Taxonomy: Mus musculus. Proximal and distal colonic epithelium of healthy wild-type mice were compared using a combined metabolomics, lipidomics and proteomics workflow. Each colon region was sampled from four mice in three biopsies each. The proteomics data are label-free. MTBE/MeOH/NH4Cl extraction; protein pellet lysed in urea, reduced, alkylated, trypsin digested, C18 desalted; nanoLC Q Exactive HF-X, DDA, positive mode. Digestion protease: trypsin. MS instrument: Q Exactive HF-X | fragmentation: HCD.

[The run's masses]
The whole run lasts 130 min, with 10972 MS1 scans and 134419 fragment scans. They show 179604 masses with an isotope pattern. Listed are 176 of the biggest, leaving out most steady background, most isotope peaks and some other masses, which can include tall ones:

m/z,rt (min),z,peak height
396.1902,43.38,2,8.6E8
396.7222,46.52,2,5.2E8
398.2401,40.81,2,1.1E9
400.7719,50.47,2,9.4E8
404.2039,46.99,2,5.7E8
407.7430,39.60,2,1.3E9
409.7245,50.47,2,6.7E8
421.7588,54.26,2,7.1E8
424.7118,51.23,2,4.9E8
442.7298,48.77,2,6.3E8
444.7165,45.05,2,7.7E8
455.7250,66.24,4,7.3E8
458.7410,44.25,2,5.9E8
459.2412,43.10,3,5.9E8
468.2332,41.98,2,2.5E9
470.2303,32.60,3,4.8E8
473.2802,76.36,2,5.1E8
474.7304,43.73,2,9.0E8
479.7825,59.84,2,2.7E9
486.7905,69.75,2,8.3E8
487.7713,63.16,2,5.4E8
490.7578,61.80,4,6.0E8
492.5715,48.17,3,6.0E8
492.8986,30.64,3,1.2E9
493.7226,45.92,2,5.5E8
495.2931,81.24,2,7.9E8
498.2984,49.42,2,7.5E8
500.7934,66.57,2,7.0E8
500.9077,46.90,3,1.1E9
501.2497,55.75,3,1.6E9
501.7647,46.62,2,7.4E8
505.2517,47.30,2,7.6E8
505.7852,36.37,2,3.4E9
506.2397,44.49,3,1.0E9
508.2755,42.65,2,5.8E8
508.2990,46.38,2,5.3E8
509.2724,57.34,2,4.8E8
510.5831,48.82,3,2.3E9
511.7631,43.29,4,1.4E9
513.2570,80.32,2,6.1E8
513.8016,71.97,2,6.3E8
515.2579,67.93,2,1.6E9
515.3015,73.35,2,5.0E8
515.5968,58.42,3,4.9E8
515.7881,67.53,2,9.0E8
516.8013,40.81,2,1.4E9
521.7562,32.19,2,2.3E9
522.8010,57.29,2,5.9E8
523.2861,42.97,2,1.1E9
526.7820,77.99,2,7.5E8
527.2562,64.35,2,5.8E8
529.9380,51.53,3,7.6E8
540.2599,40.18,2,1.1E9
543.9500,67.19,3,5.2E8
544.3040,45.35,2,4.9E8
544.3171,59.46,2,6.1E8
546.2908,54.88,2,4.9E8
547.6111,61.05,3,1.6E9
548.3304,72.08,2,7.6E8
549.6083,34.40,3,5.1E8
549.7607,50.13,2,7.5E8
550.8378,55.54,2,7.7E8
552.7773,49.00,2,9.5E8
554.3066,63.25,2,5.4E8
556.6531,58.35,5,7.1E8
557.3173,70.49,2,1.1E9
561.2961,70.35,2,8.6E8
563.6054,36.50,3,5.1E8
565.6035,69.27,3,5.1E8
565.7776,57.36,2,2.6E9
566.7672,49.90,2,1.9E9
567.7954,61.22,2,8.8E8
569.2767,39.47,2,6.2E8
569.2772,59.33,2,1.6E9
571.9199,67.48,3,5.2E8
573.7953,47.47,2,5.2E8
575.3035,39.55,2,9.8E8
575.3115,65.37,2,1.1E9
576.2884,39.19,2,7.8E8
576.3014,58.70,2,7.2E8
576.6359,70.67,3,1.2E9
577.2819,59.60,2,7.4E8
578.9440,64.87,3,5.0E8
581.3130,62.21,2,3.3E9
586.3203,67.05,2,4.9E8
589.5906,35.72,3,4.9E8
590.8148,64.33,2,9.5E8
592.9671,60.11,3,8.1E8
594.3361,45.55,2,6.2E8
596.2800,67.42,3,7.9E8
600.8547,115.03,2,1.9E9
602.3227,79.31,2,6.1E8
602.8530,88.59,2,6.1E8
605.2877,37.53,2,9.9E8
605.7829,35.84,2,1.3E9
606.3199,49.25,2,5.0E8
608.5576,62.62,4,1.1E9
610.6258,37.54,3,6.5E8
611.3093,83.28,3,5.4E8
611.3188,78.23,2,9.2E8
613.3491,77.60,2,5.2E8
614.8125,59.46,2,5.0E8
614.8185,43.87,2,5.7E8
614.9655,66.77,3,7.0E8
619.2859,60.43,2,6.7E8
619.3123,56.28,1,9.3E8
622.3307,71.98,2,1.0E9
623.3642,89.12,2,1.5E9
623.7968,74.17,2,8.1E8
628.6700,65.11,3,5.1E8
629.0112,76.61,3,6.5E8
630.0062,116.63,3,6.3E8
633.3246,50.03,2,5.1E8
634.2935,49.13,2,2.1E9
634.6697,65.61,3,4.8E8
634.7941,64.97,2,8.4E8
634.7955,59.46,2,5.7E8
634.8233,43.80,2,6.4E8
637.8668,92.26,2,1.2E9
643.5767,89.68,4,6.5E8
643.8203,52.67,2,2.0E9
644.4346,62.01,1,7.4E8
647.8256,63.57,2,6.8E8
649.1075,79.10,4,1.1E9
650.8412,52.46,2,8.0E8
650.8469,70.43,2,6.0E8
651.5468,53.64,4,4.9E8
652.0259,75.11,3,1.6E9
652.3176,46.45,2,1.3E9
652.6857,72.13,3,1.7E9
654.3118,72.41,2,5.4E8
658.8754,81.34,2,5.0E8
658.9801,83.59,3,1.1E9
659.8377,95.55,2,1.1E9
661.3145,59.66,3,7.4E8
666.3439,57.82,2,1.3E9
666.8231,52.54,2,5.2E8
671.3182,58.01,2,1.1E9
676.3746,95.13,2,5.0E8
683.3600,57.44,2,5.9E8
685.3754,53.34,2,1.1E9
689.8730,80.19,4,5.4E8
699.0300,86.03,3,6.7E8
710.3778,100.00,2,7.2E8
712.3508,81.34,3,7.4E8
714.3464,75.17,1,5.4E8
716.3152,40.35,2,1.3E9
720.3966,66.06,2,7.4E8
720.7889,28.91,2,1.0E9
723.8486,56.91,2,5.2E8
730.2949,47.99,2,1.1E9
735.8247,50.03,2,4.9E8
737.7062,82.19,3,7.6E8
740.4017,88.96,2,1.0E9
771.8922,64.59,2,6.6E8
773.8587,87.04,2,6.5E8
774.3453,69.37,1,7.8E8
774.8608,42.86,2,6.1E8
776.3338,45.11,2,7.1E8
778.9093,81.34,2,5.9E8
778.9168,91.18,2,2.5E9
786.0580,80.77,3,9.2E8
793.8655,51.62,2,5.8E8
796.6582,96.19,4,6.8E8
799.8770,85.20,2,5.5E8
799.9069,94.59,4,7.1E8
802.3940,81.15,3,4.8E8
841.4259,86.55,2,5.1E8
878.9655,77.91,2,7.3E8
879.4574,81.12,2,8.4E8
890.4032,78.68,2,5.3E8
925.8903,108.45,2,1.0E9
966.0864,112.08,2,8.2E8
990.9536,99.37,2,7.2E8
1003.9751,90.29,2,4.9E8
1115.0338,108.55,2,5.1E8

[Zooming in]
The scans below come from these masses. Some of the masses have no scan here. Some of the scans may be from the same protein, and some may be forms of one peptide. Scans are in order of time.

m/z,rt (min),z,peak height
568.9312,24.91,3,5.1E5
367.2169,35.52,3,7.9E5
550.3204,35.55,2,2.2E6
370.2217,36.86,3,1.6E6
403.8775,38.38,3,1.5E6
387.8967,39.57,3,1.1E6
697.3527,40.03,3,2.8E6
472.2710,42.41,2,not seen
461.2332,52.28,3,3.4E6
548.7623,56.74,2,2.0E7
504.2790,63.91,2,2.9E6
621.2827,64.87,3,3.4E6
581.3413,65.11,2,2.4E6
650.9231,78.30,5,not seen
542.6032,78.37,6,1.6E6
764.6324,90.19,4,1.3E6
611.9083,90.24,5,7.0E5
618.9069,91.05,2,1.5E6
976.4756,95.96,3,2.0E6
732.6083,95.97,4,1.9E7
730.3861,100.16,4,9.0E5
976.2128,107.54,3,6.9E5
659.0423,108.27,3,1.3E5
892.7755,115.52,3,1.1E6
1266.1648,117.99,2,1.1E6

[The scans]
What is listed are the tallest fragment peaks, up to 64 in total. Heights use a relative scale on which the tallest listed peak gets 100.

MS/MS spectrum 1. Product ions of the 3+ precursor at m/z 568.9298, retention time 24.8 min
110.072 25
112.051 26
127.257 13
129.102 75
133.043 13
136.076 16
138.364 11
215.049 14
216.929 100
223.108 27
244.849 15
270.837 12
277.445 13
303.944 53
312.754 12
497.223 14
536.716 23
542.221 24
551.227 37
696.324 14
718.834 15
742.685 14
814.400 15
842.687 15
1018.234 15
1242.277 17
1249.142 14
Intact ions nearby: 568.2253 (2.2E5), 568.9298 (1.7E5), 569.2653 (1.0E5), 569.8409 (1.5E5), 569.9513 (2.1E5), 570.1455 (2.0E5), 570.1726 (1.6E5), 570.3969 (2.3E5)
Call: unidentified

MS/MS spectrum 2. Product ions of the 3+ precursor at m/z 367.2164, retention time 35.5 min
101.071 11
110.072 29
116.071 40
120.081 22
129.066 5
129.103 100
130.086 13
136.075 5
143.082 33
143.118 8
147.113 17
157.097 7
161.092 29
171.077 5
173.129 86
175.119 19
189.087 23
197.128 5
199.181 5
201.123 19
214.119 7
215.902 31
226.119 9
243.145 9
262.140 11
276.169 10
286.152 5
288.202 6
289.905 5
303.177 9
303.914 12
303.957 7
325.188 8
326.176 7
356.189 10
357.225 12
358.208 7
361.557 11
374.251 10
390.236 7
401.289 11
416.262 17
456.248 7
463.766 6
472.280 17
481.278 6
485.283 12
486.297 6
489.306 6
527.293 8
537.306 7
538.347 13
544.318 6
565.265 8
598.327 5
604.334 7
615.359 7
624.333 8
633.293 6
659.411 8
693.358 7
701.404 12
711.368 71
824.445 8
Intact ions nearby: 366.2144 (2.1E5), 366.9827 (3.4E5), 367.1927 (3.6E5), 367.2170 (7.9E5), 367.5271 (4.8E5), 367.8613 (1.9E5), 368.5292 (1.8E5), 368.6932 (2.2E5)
Call: RSLQAQLQR - 90%
Assignments: 175.119 y1, 303.177 y2, 416.262 y3, 544.318 y4, 615.359 y5, 357.225 b3, 485.283 b4, 243.145 b4^2, 286.152 y2-NH3, 527.293 y4-NH3, 598.327 y5-NH3, 101.071 immonium Q
Looks chimeric with: STSISSFKDK [z=3] - 147.113 y1, 189.087 b2, 262.140 y2, 390.236 y3, 537.306 y4, 624.333 y5, 711.368 y6

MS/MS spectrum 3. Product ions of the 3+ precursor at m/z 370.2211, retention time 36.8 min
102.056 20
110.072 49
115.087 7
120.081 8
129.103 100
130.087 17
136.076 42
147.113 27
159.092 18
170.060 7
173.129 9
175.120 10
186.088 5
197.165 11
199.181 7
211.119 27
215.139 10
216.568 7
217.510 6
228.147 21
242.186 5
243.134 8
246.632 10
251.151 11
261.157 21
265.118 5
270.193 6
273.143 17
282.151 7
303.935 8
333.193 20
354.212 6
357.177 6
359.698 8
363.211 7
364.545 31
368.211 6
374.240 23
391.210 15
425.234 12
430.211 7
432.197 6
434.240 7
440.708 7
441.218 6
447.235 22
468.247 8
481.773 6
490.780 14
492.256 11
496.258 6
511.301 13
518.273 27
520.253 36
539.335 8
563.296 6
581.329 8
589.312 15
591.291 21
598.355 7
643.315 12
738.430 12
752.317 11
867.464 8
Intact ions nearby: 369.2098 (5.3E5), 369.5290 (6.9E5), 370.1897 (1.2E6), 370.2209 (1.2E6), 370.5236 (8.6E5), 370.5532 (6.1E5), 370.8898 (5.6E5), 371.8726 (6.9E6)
Call: KIENIHIGGK - 99%
Assignments: 147.113 y1, 261.157 y3, 374.240 y4, 511.301 y5, 738.430 y7, 867.464 y8, 434.240 y8^2, 490.780 y9^2, 242.186 b2, 598.355 b5, 368.211 b6^2, 481.773 b9^2, 129.103 y1-H2O, 130.087 y1-NH3, 425.234 y8-H2O^2, 468.247 b4-NH3, 581.329 b5-NH3, 359.698 b6-NH3^2, 364.545 prec-NH3^3, 357.177 internal IEN, 102.056 immonium E, 110.072 immonium H

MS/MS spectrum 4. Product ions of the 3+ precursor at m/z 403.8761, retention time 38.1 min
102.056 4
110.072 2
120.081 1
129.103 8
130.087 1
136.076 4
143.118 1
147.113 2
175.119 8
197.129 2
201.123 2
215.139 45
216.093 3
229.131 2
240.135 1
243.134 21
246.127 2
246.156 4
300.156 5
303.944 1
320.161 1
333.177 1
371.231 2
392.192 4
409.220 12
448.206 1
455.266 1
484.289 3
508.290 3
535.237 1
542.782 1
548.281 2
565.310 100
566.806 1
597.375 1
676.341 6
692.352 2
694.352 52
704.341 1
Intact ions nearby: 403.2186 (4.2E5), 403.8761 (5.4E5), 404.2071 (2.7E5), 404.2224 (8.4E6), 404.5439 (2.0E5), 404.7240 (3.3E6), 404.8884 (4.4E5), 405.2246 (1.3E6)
Call: unknown
A peptide near this m/z would explain some peaks: IEGVYAR [z=2] - 175.119 y1, 243.134 b2, 246.156 y2, 300.156 b3, 409.220 y3, 508.290 y4, 565.310 y5, 694.352 y6

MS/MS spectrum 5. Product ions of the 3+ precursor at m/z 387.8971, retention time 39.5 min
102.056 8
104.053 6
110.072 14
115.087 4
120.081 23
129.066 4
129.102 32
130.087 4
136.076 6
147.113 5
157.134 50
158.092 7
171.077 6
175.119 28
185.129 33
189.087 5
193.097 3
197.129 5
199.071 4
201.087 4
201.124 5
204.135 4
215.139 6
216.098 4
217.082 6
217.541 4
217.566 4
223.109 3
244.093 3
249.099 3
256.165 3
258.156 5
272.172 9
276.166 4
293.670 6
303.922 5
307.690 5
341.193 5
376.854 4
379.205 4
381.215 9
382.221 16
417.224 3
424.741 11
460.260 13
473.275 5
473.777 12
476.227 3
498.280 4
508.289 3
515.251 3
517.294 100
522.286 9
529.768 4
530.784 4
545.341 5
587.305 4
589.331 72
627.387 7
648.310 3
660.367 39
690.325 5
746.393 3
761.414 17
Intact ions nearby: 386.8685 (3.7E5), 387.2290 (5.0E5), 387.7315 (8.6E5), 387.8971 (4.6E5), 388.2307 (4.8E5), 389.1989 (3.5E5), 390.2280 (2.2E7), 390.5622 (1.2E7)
Call: KSYRPELIR - 95%
Assignments: 175.119 y1, 627.387 y5, 473.777 y7^2, 517.294 y8^2, 379.205 b3, 158.092 y1-NH3, 508.289 y8-H2O^2, 382.221 prec-NH3^3, 417.224 internal YRP, 102.056 immonium E, 136.076 immonium Y

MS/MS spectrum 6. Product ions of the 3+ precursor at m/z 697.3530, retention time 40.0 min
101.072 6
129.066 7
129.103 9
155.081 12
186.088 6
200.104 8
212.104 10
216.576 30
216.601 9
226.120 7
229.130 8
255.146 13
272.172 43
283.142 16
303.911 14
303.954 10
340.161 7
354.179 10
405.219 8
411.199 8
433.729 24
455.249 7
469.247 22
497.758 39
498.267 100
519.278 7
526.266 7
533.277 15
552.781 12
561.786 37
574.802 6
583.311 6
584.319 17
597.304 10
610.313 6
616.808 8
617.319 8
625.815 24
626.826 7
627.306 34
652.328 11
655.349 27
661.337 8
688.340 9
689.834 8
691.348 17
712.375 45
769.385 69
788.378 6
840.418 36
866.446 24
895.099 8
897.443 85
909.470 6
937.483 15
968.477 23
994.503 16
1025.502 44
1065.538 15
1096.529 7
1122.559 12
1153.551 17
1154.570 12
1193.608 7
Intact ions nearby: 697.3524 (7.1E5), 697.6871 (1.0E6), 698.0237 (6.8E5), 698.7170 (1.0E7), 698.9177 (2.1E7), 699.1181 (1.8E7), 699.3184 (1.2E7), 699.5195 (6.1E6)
Call: LRGDAAAGPGAGAGAGAAAEPEPR - 99%
Assignments: 272.172 y2, 498.267 y4, 627.306 y5, 769.385 y7, 840.418 y8, 897.443 y9, 968.477 y10, 1025.502 y11, 1096.529 y12, 1153.551 y13, 689.834 y16^2, 584.319 b6, 655.349 b7, 712.375 b8, 405.219 b9^2, 866.446 b10, 433.729 b10^2, 937.483 b11, 469.247 b11^2, 994.503 b12, 497.758 b12^2, 1065.538 b13, 533.277 b13^2, 1122.559 b14, 561.786 b14^2, 1193.608 b15, 597.304 b15^2, 625.815 b16^2, 661.337 b17^2, 255.146 y2-NH3, 552.781 b14-H2O^2, 616.808 b16-H2O^2, 652.328 b17-H2O^2, 688.340 b18-NH3^2, 788.378 b20-NH3^2, 691.348 prec-H2O^3, 101.072 internal AG-CO, 129.066 internal AG, 155.081 internal GP, 186.088 internal GAG, 200.104 internal AAG, 212.104 internal GPG, 226.120 internal AGP, 283.142 internal AGPG, 354.179 internal PGAGA, 411.199 internal PGAGAG

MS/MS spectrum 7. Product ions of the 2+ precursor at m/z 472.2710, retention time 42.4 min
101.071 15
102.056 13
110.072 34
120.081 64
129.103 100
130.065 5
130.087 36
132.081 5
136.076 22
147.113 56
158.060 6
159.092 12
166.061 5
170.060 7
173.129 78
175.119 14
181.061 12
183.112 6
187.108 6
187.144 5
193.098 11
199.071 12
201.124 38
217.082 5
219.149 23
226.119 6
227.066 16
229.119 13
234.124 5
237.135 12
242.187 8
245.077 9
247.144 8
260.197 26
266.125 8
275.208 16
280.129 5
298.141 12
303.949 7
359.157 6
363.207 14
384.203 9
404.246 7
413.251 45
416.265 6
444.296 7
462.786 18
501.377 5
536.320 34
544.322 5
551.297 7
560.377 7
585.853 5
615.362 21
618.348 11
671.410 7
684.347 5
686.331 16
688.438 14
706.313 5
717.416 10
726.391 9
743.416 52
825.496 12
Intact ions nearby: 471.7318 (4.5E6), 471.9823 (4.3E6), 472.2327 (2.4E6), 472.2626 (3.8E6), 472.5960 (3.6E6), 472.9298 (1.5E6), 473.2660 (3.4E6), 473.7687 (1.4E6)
Relative to scan 2, the neutral mass is about 156.10 Da lighter. The peaks in common include scan 2's y1, y3, y4 and y5. Moved by the same mass: scan 2's b3 to 201.124 (b2 here).
Call: SLQAQLQR - 99%
Assignments: 175.119 y1, 416.265 y3, 544.322 y4, 615.362 y5, 743.416 y6, 201.124 b2, 726.391 y6-NH3, 183.112 b2-H2O, 173.129 a2, 101.071 immonium Q

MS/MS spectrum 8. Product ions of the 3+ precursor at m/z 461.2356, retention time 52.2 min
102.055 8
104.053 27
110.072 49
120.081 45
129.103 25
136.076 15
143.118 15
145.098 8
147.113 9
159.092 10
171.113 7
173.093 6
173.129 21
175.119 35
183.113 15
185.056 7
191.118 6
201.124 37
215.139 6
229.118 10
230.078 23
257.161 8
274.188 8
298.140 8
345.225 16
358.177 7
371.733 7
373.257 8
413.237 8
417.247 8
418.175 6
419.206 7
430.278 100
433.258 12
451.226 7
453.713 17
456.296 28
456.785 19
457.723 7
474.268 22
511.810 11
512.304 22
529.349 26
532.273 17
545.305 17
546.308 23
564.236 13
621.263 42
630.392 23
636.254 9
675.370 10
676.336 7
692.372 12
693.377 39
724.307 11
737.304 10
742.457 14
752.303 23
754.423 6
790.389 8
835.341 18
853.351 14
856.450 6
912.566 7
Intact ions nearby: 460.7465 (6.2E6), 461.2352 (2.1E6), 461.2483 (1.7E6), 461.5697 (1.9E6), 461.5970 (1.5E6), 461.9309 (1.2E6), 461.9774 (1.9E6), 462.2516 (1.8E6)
Call: RYEDGMTVGVVR - 99%
Assignments: 175.119 y1, 274.188 y2, 373.257 y3, 430.278 y4, 529.349 y5, 630.392 y6, 621.263 b5, 752.303 b6, 853.351 b7, 257.161 y2-NH3, 835.341 b7-H2O, 418.175 b7-H2O^2, 724.307 a6, 102.055 immonium E, 104.053 immonium M, 136.076 immonium Y

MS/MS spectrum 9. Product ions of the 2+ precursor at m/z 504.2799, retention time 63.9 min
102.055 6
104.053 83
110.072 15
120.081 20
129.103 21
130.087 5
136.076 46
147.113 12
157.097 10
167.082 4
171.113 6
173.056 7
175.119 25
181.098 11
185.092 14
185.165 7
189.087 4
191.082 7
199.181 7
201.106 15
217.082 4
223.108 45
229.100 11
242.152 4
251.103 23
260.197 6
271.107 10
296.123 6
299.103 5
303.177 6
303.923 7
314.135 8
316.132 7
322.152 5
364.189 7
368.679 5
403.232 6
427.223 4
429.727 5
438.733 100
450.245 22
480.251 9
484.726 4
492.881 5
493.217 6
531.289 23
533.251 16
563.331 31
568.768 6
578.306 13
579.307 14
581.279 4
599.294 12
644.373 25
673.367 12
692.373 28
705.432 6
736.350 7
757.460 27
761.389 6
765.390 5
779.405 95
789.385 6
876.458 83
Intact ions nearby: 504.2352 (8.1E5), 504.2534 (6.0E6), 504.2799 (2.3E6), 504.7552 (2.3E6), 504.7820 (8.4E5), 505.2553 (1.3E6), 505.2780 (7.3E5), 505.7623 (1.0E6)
Call: SYLIQVER - 99%
Assignments: 175.119 y1, 403.232 y3, 531.289 y4, 644.373 y5, 757.460 y6, 251.103 b2, 364.189 b3, 223.108 a2, 102.055 immonium E, 136.076 immonium Y
Looks chimeric with: MPSELFQR [z=2] - 229.100 b2, 303.177 y2, 316.132 b3, 450.245 y3, 563.331 y4, 692.373 y5, 779.405 y6, 876.458 y7

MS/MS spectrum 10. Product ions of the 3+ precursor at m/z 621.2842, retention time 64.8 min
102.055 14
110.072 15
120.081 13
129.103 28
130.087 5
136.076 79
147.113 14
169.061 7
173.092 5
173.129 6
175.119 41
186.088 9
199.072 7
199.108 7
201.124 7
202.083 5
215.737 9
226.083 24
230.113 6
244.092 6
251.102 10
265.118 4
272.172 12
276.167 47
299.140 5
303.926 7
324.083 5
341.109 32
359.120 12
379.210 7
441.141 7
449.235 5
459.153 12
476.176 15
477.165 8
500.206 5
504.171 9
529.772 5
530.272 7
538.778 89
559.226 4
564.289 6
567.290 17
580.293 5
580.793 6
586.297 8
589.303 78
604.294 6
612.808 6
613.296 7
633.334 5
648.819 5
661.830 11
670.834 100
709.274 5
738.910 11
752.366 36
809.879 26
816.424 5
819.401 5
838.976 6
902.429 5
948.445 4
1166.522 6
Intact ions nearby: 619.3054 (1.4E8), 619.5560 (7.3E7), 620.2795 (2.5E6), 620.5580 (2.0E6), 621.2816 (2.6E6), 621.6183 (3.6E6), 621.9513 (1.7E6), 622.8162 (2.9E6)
Call: ENDYYTPTGEFRVDR - 90%
Assignments: 175.119 y1, 538.778 y9^2, 589.303 y10^2, 670.834 y11^2, 752.366 y12^2, 809.879 y13^2, 244.092 b2, 359.120 b3, 529.772 y9-H2O^2, 580.293 y10-H2O^2, 580.793 y10-NH3^2, 661.830 y11-H2O^2, 226.083 b2-H2O, 341.109 b3-H2O, 504.171 b4-H2O, 102.055 a1, 199.108 internal TP, 265.118 internal YT, 120.081 immonium F, 136.076 immonium Y

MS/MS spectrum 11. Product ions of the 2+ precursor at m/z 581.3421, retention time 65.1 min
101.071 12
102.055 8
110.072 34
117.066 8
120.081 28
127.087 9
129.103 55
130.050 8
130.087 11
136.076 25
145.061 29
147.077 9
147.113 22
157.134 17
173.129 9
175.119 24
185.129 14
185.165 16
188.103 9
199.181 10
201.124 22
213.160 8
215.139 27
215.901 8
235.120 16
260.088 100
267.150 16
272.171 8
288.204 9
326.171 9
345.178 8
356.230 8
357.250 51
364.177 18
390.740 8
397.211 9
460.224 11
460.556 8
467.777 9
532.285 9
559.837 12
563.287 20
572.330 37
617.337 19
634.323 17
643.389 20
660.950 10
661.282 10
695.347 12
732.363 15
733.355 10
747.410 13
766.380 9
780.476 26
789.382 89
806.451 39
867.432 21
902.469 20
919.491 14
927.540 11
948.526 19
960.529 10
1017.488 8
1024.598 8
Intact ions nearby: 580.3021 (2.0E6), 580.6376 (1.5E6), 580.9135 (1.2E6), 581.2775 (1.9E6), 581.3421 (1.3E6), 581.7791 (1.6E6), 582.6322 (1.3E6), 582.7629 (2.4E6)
Call: KSYRPELIR - 90%
Assignments: 175.119 y1, 288.204 y2, 572.330 prec-H2O^2, 102.055 immonium E, 136.076 immonium Y
Looks chimeric with: SGDLGDMEPLK [z=2] - 145.061 b2, 147.113 y1, 260.088 b3, 357.250 y3, 617.337 y5, 732.363 y6, 789.382 y7, 902.469 y8, 1017.488 y9

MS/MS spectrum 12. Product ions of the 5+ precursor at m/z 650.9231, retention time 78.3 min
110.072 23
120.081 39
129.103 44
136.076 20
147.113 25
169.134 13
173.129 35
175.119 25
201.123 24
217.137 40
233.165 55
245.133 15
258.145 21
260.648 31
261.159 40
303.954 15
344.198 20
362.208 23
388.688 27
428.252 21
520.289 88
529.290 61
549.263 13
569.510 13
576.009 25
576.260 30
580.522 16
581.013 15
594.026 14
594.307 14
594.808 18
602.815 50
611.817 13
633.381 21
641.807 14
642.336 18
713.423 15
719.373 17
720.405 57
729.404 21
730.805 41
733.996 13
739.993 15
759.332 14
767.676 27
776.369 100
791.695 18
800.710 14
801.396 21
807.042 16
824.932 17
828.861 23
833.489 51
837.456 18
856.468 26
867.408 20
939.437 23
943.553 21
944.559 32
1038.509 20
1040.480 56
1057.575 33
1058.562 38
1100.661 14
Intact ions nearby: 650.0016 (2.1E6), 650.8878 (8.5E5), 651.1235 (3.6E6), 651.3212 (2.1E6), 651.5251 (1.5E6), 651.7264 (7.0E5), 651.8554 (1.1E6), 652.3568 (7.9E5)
Call: SC(+57.02)RPNDEAC(+57.02)VRDPVHTVSHTVISLPTFR - 90%
Assignments: 175.119 y1, 520.289 y4, 260.648 y4^2, 720.405 y6, 833.489 y7, 729.404 y13^2, 730.805 b12^2, 828.861 b14^2, 110.072 immonium H, 120.081 immonium F

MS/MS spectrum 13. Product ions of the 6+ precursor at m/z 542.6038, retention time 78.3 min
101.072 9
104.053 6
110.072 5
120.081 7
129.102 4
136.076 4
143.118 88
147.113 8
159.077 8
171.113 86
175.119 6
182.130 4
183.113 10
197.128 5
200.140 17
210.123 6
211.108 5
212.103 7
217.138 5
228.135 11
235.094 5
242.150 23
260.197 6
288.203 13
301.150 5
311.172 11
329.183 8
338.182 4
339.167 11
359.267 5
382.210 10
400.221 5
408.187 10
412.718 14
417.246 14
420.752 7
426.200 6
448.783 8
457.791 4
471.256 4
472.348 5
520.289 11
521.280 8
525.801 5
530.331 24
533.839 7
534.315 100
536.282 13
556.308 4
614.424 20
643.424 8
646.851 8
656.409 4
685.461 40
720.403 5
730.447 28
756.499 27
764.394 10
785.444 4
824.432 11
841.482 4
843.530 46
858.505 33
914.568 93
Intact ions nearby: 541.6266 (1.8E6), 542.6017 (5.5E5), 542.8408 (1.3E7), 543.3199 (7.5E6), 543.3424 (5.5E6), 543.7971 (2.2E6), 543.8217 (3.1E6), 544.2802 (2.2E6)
The same neutral mass as scan 12, at another charge and at about the same time. Shared peaks include that scan's y1, y4 and y6.
Call: SC(+57.02)RPNDEAC(+57.02)VRDPVHTVSHTVISLPTFR - 60%
Assignments: 175.119 y1, 520.289 y4, 720.403 y6, 417.246 y7^2, 110.072 immonium H, 120.081 immonium F
Looks chimeric with: AVASAAAALVLK [z=2] - 147.113 y1, 171.113 b2, 242.150 b3, 260.197 y2, 329.183 b4, 359.267 y3, 400.221 b5, 471.256 b6, 472.348 y4, 614.424 y6, 685.461 y7, 756.499 y8, 843.530 y9, 914.568 y10

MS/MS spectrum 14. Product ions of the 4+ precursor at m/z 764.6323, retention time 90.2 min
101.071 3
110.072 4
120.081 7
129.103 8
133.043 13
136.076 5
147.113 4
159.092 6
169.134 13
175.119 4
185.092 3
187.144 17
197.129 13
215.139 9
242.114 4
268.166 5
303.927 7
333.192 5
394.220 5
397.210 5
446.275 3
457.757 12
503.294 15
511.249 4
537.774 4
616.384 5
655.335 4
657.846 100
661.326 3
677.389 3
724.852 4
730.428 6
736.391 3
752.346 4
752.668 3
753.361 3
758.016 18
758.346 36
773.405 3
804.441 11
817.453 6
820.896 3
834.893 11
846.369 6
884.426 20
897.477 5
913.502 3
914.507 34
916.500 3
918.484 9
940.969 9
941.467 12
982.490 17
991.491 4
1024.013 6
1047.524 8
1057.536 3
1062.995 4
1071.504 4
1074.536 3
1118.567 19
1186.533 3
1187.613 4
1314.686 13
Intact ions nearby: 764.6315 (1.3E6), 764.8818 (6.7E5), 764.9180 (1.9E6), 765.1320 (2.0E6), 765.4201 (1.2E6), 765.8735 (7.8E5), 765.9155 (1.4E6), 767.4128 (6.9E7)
Call: KAGHPFMWNEHLGYVLTC(+57.02)PSNLGTGLR - 99%
Assignments: 175.119 y1, 446.275 y4, 503.294 y5, 616.384 y6, 730.428 y7, 817.453 y8, 914.507 y9, 457.757 y9^2, 1074.536 y10, 537.774 y10^2, 394.220 b4, 724.852 b12^2, 753.361 b13^2, 834.893 b14^2, 884.426 b15^2, 940.969 b16^2, 991.491 b17^2, 661.326 b17^3, 1071.504 b18^2, 897.477 y9-NH3, 982.490 b17-H2O^2, 1062.995 b18-NH3^2, 110.072 immonium H, 120.081 immonium F, 133.043 immonium C(cam), 136.076 immonium Y, 159.092 immonium W, 941.467 b16^2 isotope
Looks chimeric with: TIPVAENPNFIWK [z=2] - 147.113 y1, 215.139 b2, 333.192 y2, 804.441 y6, 918.484 y7, 1047.524 y8, 1118.567 y9, 1314.686 y11

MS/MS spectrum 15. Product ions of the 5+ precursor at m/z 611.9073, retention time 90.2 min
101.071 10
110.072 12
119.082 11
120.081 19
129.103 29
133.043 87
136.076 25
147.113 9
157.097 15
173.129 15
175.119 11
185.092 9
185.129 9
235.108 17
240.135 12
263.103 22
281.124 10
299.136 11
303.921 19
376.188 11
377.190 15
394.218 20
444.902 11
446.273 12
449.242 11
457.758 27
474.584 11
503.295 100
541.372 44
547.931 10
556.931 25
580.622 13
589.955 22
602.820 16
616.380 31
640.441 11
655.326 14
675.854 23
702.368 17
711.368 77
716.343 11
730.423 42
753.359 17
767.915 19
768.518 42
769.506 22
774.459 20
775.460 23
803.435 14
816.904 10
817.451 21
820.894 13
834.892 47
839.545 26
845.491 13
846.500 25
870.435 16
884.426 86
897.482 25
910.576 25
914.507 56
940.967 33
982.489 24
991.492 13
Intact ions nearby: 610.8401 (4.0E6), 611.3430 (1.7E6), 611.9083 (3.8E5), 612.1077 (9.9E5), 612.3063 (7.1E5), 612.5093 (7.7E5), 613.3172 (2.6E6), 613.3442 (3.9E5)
The same neutral mass as scan 14, in a different charge state and at about the same time. The peaks in common include scan 14's y1, y4, y5, y6, y7, y8, y9 and y9^2.
Call: KAGHPFMWNEHLGYVLTC(+57.02)PSNLGTGLR - 99%
Assignments: 175.119 y1, 446.273 y4, 503.295 y5, 616.380 y6, 730.423 y7, 817.451 y8, 914.507 y9, 457.758 y9^2, 394.218 b4, 753.359 b13^2, 834.892 b14^2, 556.931 b14^3, 884.426 b15^2, 589.955 b15^3, 940.967 b16^2, 991.492 b17^2, 897.482 y9-NH3, 449.242 y9-NH3^2, 240.135 b3-NH3, 377.190 b4-NH3, 376.188 b7-H2O^2, 716.343 b12-NH3^2, 982.489 b17-H2O^2, 157.097 internal PS-CO, 185.092 internal PS, 281.124 internal PSN-H2O, 299.136 internal PSN, 110.072 immonium H, 120.081 immonium F, 133.043 immonium C(cam), 136.076 immonium Y

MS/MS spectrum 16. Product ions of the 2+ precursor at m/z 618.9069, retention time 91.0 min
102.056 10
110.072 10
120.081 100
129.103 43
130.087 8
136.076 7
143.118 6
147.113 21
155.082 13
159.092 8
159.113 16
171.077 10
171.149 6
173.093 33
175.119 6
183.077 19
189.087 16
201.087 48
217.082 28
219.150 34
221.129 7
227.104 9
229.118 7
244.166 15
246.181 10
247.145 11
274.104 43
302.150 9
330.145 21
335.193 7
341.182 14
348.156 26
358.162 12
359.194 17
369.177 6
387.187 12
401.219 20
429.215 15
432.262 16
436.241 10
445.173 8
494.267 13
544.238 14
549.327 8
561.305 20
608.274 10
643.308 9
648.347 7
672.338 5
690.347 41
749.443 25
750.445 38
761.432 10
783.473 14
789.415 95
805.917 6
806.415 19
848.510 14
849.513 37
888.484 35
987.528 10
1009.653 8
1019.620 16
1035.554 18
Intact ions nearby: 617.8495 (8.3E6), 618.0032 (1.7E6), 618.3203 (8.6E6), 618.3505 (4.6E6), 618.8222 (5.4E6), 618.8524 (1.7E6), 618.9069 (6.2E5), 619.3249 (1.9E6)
Call: KVILPDLAVLR - 90%
Assignments: 175.119 y1, 783.473 y7, 1009.653 y9
Looks chimeric with: EAFVVEEWVK [z=2] - 147.113 y1, 201.087 b2, 246.181 y2, 348.156 b3, 432.262 y3, 561.305 y4, 690.347 y5, 789.415 y6, 888.484 y7, 1035.554 y8

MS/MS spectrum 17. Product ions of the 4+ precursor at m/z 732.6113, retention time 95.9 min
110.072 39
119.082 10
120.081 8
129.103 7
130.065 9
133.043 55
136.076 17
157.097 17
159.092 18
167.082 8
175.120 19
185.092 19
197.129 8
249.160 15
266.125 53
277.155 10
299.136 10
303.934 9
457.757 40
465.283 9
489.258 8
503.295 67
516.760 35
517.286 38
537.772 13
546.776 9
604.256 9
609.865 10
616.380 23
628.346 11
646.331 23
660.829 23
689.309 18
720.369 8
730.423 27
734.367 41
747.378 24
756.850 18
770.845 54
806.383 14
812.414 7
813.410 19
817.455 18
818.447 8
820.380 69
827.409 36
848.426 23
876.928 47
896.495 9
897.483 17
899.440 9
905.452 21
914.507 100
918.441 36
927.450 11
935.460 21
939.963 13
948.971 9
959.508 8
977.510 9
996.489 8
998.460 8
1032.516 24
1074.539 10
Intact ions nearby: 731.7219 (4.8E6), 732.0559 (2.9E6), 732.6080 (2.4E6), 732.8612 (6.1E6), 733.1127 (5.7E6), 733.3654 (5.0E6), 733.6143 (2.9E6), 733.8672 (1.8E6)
Against scan 14, this peptide measures about 128.08 Da lighter. Shared peaks include scan 14's y5, y6, y7, y8, y9, y9^2, y10 and y10^2. Shifted by that mass, divided by the ion's charge: scan 14's b13^2 to 689.309 (b12^2 here), b14^2 to 770.845 (b13^2 here), b15^2 to 820.380 (b14^2 here), b16^2 to 876.928 (b15^2 here), b17^2 to 927.450 (b16^2 here).
Call: AGHPFMWNEHLGYVLTC(+57.02)PSNLGTGLR - 99%
Assignments: 175.120 y1, 503.295 y5, 616.380 y6, 730.423 y7, 817.455 y8, 914.507 y9, 457.757 y9^2, 1074.539 y10, 537.772 y10^2, 266.125 b3, 604.256 b10^2, 689.309 b12^2, 770.845 b13^2, 820.380 b14^2, 876.928 b15^2, 927.450 b16^2, 918.441 b25^3, 896.495 y9-H2O, 897.483 y9-NH3, 998.460 b17-H2O^2, 157.097 internal PS-CO, 167.082 internal PS-H2O, 185.092 internal PS, 299.136 internal PSN, 110.072 immonium H, 120.081 immonium F, 133.043 immonium C(cam), 136.076 immonium Y, 159.092 immonium W

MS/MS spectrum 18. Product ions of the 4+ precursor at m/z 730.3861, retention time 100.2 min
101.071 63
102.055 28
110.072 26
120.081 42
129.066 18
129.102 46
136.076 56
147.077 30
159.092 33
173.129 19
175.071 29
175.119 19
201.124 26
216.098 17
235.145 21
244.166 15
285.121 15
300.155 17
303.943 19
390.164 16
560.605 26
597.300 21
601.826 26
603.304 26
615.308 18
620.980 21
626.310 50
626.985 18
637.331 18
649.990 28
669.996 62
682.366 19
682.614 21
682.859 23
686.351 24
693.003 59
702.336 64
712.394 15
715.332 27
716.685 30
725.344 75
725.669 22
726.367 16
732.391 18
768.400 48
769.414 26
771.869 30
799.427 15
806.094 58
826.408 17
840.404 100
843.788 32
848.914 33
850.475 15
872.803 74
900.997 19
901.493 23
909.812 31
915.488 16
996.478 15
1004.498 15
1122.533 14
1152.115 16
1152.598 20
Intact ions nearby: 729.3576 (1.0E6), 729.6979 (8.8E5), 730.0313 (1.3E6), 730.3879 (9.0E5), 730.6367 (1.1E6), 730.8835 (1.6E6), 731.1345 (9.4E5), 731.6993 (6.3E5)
Call: SSQSLLDSDGKTYLNWLLQRPGQSPK - 90%
Assignments: 244.166 y2, 712.394 y12^2, 850.475 y14^2, 900.997 y15^2, 768.400 y20^3, 806.094 y21^3, 843.788 y22^3, 872.803 y23^3, 915.488 y24^3, 175.071 b2, 390.164 b4, 129.102 y1-H2O, 285.121 b3-H2O, 147.077 a2, 101.071 immonium Q, 136.076 immonium Y, 159.092 immonium W, 901.493 y15^2 isotope

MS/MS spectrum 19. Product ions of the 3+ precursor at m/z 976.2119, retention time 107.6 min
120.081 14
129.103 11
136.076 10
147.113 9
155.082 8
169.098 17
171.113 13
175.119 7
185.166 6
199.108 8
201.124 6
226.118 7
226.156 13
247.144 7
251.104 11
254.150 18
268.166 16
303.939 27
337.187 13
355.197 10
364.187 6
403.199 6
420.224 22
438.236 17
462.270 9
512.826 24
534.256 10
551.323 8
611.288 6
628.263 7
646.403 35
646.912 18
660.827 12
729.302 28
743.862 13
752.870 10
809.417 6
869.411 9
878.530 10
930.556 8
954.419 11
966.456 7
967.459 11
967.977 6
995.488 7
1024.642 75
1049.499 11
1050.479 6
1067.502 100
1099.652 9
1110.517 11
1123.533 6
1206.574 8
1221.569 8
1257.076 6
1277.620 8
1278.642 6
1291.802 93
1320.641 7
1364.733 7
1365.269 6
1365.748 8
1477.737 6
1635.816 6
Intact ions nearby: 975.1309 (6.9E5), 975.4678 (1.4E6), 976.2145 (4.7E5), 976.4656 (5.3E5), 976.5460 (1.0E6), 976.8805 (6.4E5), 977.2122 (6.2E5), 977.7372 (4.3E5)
Call: TPPC(+57.02)C(+57.02)LPQIPGVTTLPAVPPSKLELLK - 90%
Assignments: 147.113 y1, 1024.642 y9, 512.826 y9^2, 1291.802 y12, 646.403 y12^2, 930.556 y18^2, 1099.652 y21^2, 199.108 b2, 729.302 b6, 954.419 b8, 1067.502 b9, 1221.569 b11, 1320.641 b12, 1635.816 b15, 129.103 y1-H2O, 1049.499 b9-H2O, 1050.479 b9-NH3, 171.113 a2, 268.166 a3, 155.082 internal PG, 169.098 internal PA, 201.124 internal VT, 226.118 internal PQ, 254.150 internal PGV, 355.197 internal PGVT, 462.270 internal PAVPP, 628.263 internal PPC(+57.02)C(+57.02)L

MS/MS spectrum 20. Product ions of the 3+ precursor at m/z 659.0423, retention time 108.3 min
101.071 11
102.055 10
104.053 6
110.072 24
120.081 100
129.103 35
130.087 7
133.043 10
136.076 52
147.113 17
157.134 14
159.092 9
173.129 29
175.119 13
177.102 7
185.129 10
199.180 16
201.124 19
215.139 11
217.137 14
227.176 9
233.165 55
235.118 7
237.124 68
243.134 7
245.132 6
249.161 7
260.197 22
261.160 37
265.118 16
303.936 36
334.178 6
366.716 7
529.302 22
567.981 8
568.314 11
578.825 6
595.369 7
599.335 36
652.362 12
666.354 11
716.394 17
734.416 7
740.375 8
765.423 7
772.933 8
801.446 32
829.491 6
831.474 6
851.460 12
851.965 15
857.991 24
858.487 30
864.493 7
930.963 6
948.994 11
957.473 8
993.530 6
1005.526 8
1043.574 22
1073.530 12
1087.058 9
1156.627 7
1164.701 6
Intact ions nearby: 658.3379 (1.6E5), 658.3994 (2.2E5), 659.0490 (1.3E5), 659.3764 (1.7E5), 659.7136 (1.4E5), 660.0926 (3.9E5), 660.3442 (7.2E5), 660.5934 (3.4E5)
Call: FLLGLQFLGTSAKPPMVR - 90%
Assignments: 175.119 y1, 599.335 y5, 1043.574 y10, 578.825 y11^2, 652.362 y12^2, 716.394 y13^2, 772.933 y14^2, 801.446 y15^2, 857.991 y16^2, 261.160 b2, 243.134 y4-NH3^2, 233.165 a2, 101.071 immonium Q, 104.053 immonium M, 120.081 immonium F, 858.487 y16^2 isotope

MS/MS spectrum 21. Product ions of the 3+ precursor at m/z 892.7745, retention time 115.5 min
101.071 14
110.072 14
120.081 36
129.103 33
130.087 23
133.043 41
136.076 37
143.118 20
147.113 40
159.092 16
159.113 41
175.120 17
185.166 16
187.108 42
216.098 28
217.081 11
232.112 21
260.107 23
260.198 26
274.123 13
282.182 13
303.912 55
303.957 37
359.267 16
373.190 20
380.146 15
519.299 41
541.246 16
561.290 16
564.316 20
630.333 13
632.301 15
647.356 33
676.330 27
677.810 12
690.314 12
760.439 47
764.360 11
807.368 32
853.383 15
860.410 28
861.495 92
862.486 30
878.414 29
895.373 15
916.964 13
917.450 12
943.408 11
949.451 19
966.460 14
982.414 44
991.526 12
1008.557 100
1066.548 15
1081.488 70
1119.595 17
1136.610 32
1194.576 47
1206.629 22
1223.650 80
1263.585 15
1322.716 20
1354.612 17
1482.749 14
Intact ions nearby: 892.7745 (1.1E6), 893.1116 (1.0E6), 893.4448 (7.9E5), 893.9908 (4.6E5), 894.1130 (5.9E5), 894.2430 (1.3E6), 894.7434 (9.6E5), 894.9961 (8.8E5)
Call: SVMDKEYEVLC(+57.02)VSQFTLQC(+57.02)VLK - 99%
Assignments: 147.113 y1, 260.198 y2, 359.267 y3, 519.299 y4, 647.356 y5, 760.439 y6, 861.495 y7, 1008.557 y8, 1136.610 y9, 1223.650 y10, 1322.716 y11, 1482.749 y12, 187.108 b2, 690.314 b6, 853.383 b7, 982.414 b8, 1081.488 b9, 541.246 b9^2, 1194.576 b10, 1354.612 b11, 677.810 b11^2, 129.103 y1-H2O, 130.087 y1-NH3, 630.333 y5-NH3, 991.526 y8-NH3, 1119.595 y9-NH3, 1206.629 y10-NH3, 159.113 a2, 216.098 internal SQ, 232.112 internal C(+57.02)V-CO, 260.107 internal C(+57.02)V, 274.123 internal LC(+57.02), 373.190 internal VLC(+57.02), 101.071 immonium Q, 120.081 immonium F, 133.043 immonium C(cam), 136.076 immonium Y

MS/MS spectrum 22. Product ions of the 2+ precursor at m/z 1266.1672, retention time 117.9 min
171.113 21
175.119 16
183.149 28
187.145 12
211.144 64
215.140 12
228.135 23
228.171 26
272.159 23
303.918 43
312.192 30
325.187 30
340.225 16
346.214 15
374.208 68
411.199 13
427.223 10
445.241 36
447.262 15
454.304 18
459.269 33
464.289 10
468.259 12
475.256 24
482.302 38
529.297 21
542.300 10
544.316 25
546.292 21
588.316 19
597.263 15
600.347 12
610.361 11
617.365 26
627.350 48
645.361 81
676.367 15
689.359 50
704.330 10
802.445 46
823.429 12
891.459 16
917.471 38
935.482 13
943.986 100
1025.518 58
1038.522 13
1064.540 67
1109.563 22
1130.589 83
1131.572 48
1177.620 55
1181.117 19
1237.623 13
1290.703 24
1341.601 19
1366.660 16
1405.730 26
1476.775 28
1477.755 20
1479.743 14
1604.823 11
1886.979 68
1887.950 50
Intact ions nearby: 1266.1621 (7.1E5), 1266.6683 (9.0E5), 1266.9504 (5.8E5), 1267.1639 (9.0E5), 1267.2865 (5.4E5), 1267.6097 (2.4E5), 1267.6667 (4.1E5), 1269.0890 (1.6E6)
Call: AVTPLYPANQADIIFDITEGNLR - 99%
Assignments: 175.119 y1, 459.269 y4, 588.316 y5, 689.359 y6, 802.445 y7, 917.471 y8, 1064.540 y9, 1177.620 y10, 1290.703 y11, 1405.730 y12, 1476.775 y13, 1604.823 y14, 1886.979 y17, 943.986 y17^2, 1025.518 y18^2, 1130.589 y20^2, 1181.117 y21^2, 171.113 b2, 272.159 b3, 482.302 b5, 645.361 b6, 935.482 y17-NH3^2, 464.289 b5-H2O, 627.350 b6-H2O, 1038.522 b10-NH3, 1109.563 b11-NH3, 454.304 a5, 617.365 a6, 183.149 internal PL-CO, 187.145 internal IT-CO, 211.144 internal PL, 215.140 internal IT, 228.135 internal NL, 312.192 internal TPL, 374.208 internal PLY, 411.199 internal PANQ, 475.256 internal TPLY, 542.300 internal PLYPA, 597.263 internal PANQAD

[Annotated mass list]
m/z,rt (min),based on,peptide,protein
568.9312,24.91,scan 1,unknown,-
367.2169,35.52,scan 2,RSLQAQLQR,Sacm1l
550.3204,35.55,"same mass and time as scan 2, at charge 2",RSLQAQLQR,Sacm1l
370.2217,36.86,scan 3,KIENIHIGGK,Ap3b1
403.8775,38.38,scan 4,unknown,-
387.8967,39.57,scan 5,KSYRPELIR,Dtd1
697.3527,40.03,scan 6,LRGDAAAGPGAGAGAGAAAEPEPR,Nxn
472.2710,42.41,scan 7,SLQAQLQR,Sacm1l
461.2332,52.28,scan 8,RYEDGMTVGVVR,Fbln1
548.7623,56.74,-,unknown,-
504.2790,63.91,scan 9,SYLIQVER,Mad1l1
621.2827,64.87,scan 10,ENDYYTPTGEFRVDR,Stt3a
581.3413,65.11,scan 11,KSYRPELIR,Dtd1
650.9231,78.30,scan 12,SC(+57.02)RPNDEAC(+57.02)VRDPVHTVSHTVISLPTFR,Fbln1
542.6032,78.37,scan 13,SC(+57.02)RPNDEAC(+57.02)VRDPVHTVSHTVISLPTFR (uncertain),"Fbln1, if the peptide is right"
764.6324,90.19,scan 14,KAGHPFMWNEHLGYVLTC(+57.02)PSNLGTGLR,Ckm
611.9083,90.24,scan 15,KAGHPFMWNEHLGYVLTC(+57.02)PSNLGTGLR,Ckm
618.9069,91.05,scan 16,KVILPDLAVLR,Plcb4
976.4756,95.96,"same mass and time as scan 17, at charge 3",AGHPFMWNEHLGYVLTC(+57.02)PSNLGTGLR,Ckm
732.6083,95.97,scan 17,AGHPFMWNEHLGYVLTC(+57.02)PSNLGTGLR,Ckm
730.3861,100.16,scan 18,SSQSLLDSDGKTYLNWLLQRPGQSPK,Ig-like domain-containing protein (I6L998)
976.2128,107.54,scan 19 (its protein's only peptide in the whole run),TPPC(+57.02)C(+57.02)LPQIPGVTTLPAVPPSKLELLK,Eif4ebp3 (rests on one peptide)
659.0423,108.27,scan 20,FLLGLQFLGTSAKPPMVR,Stat6
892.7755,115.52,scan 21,SVMDKEYEVLC(+57.02)VSQFTLQC(+57.02)VLK,Dtd1
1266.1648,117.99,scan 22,AVTPLYPANQADIIFDITEGNLR,Fbln1

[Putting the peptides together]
- Scans 2 and 7: 2 peptides of Phosphatidylinositol-3-phosphatase SAC1 (Sacm1l, Q9EP69). These scans cover residues 406-414 of its 587 residues.
- Scans 5, 11 and 21: 2 peptides of D-aminoacyl-tRNA deacylase 1 (Dtd1, Q9DD18). These scans cover residues 66-87 and 115-123 of its 209 residues.
- Scans 8, 12 and 22: 3 peptides of Fibulin-1 (Fbln1, Q08879). These scans cover residues 582-609, 622-644 and 652-663 of its 705 residues. Scan 13 may belong here too.
- Scans 14, 15 and 17: 2 peptides of Creatine kinase M-type (Ckm, P07310). These scans cover residues 266-292 of its 381 residues.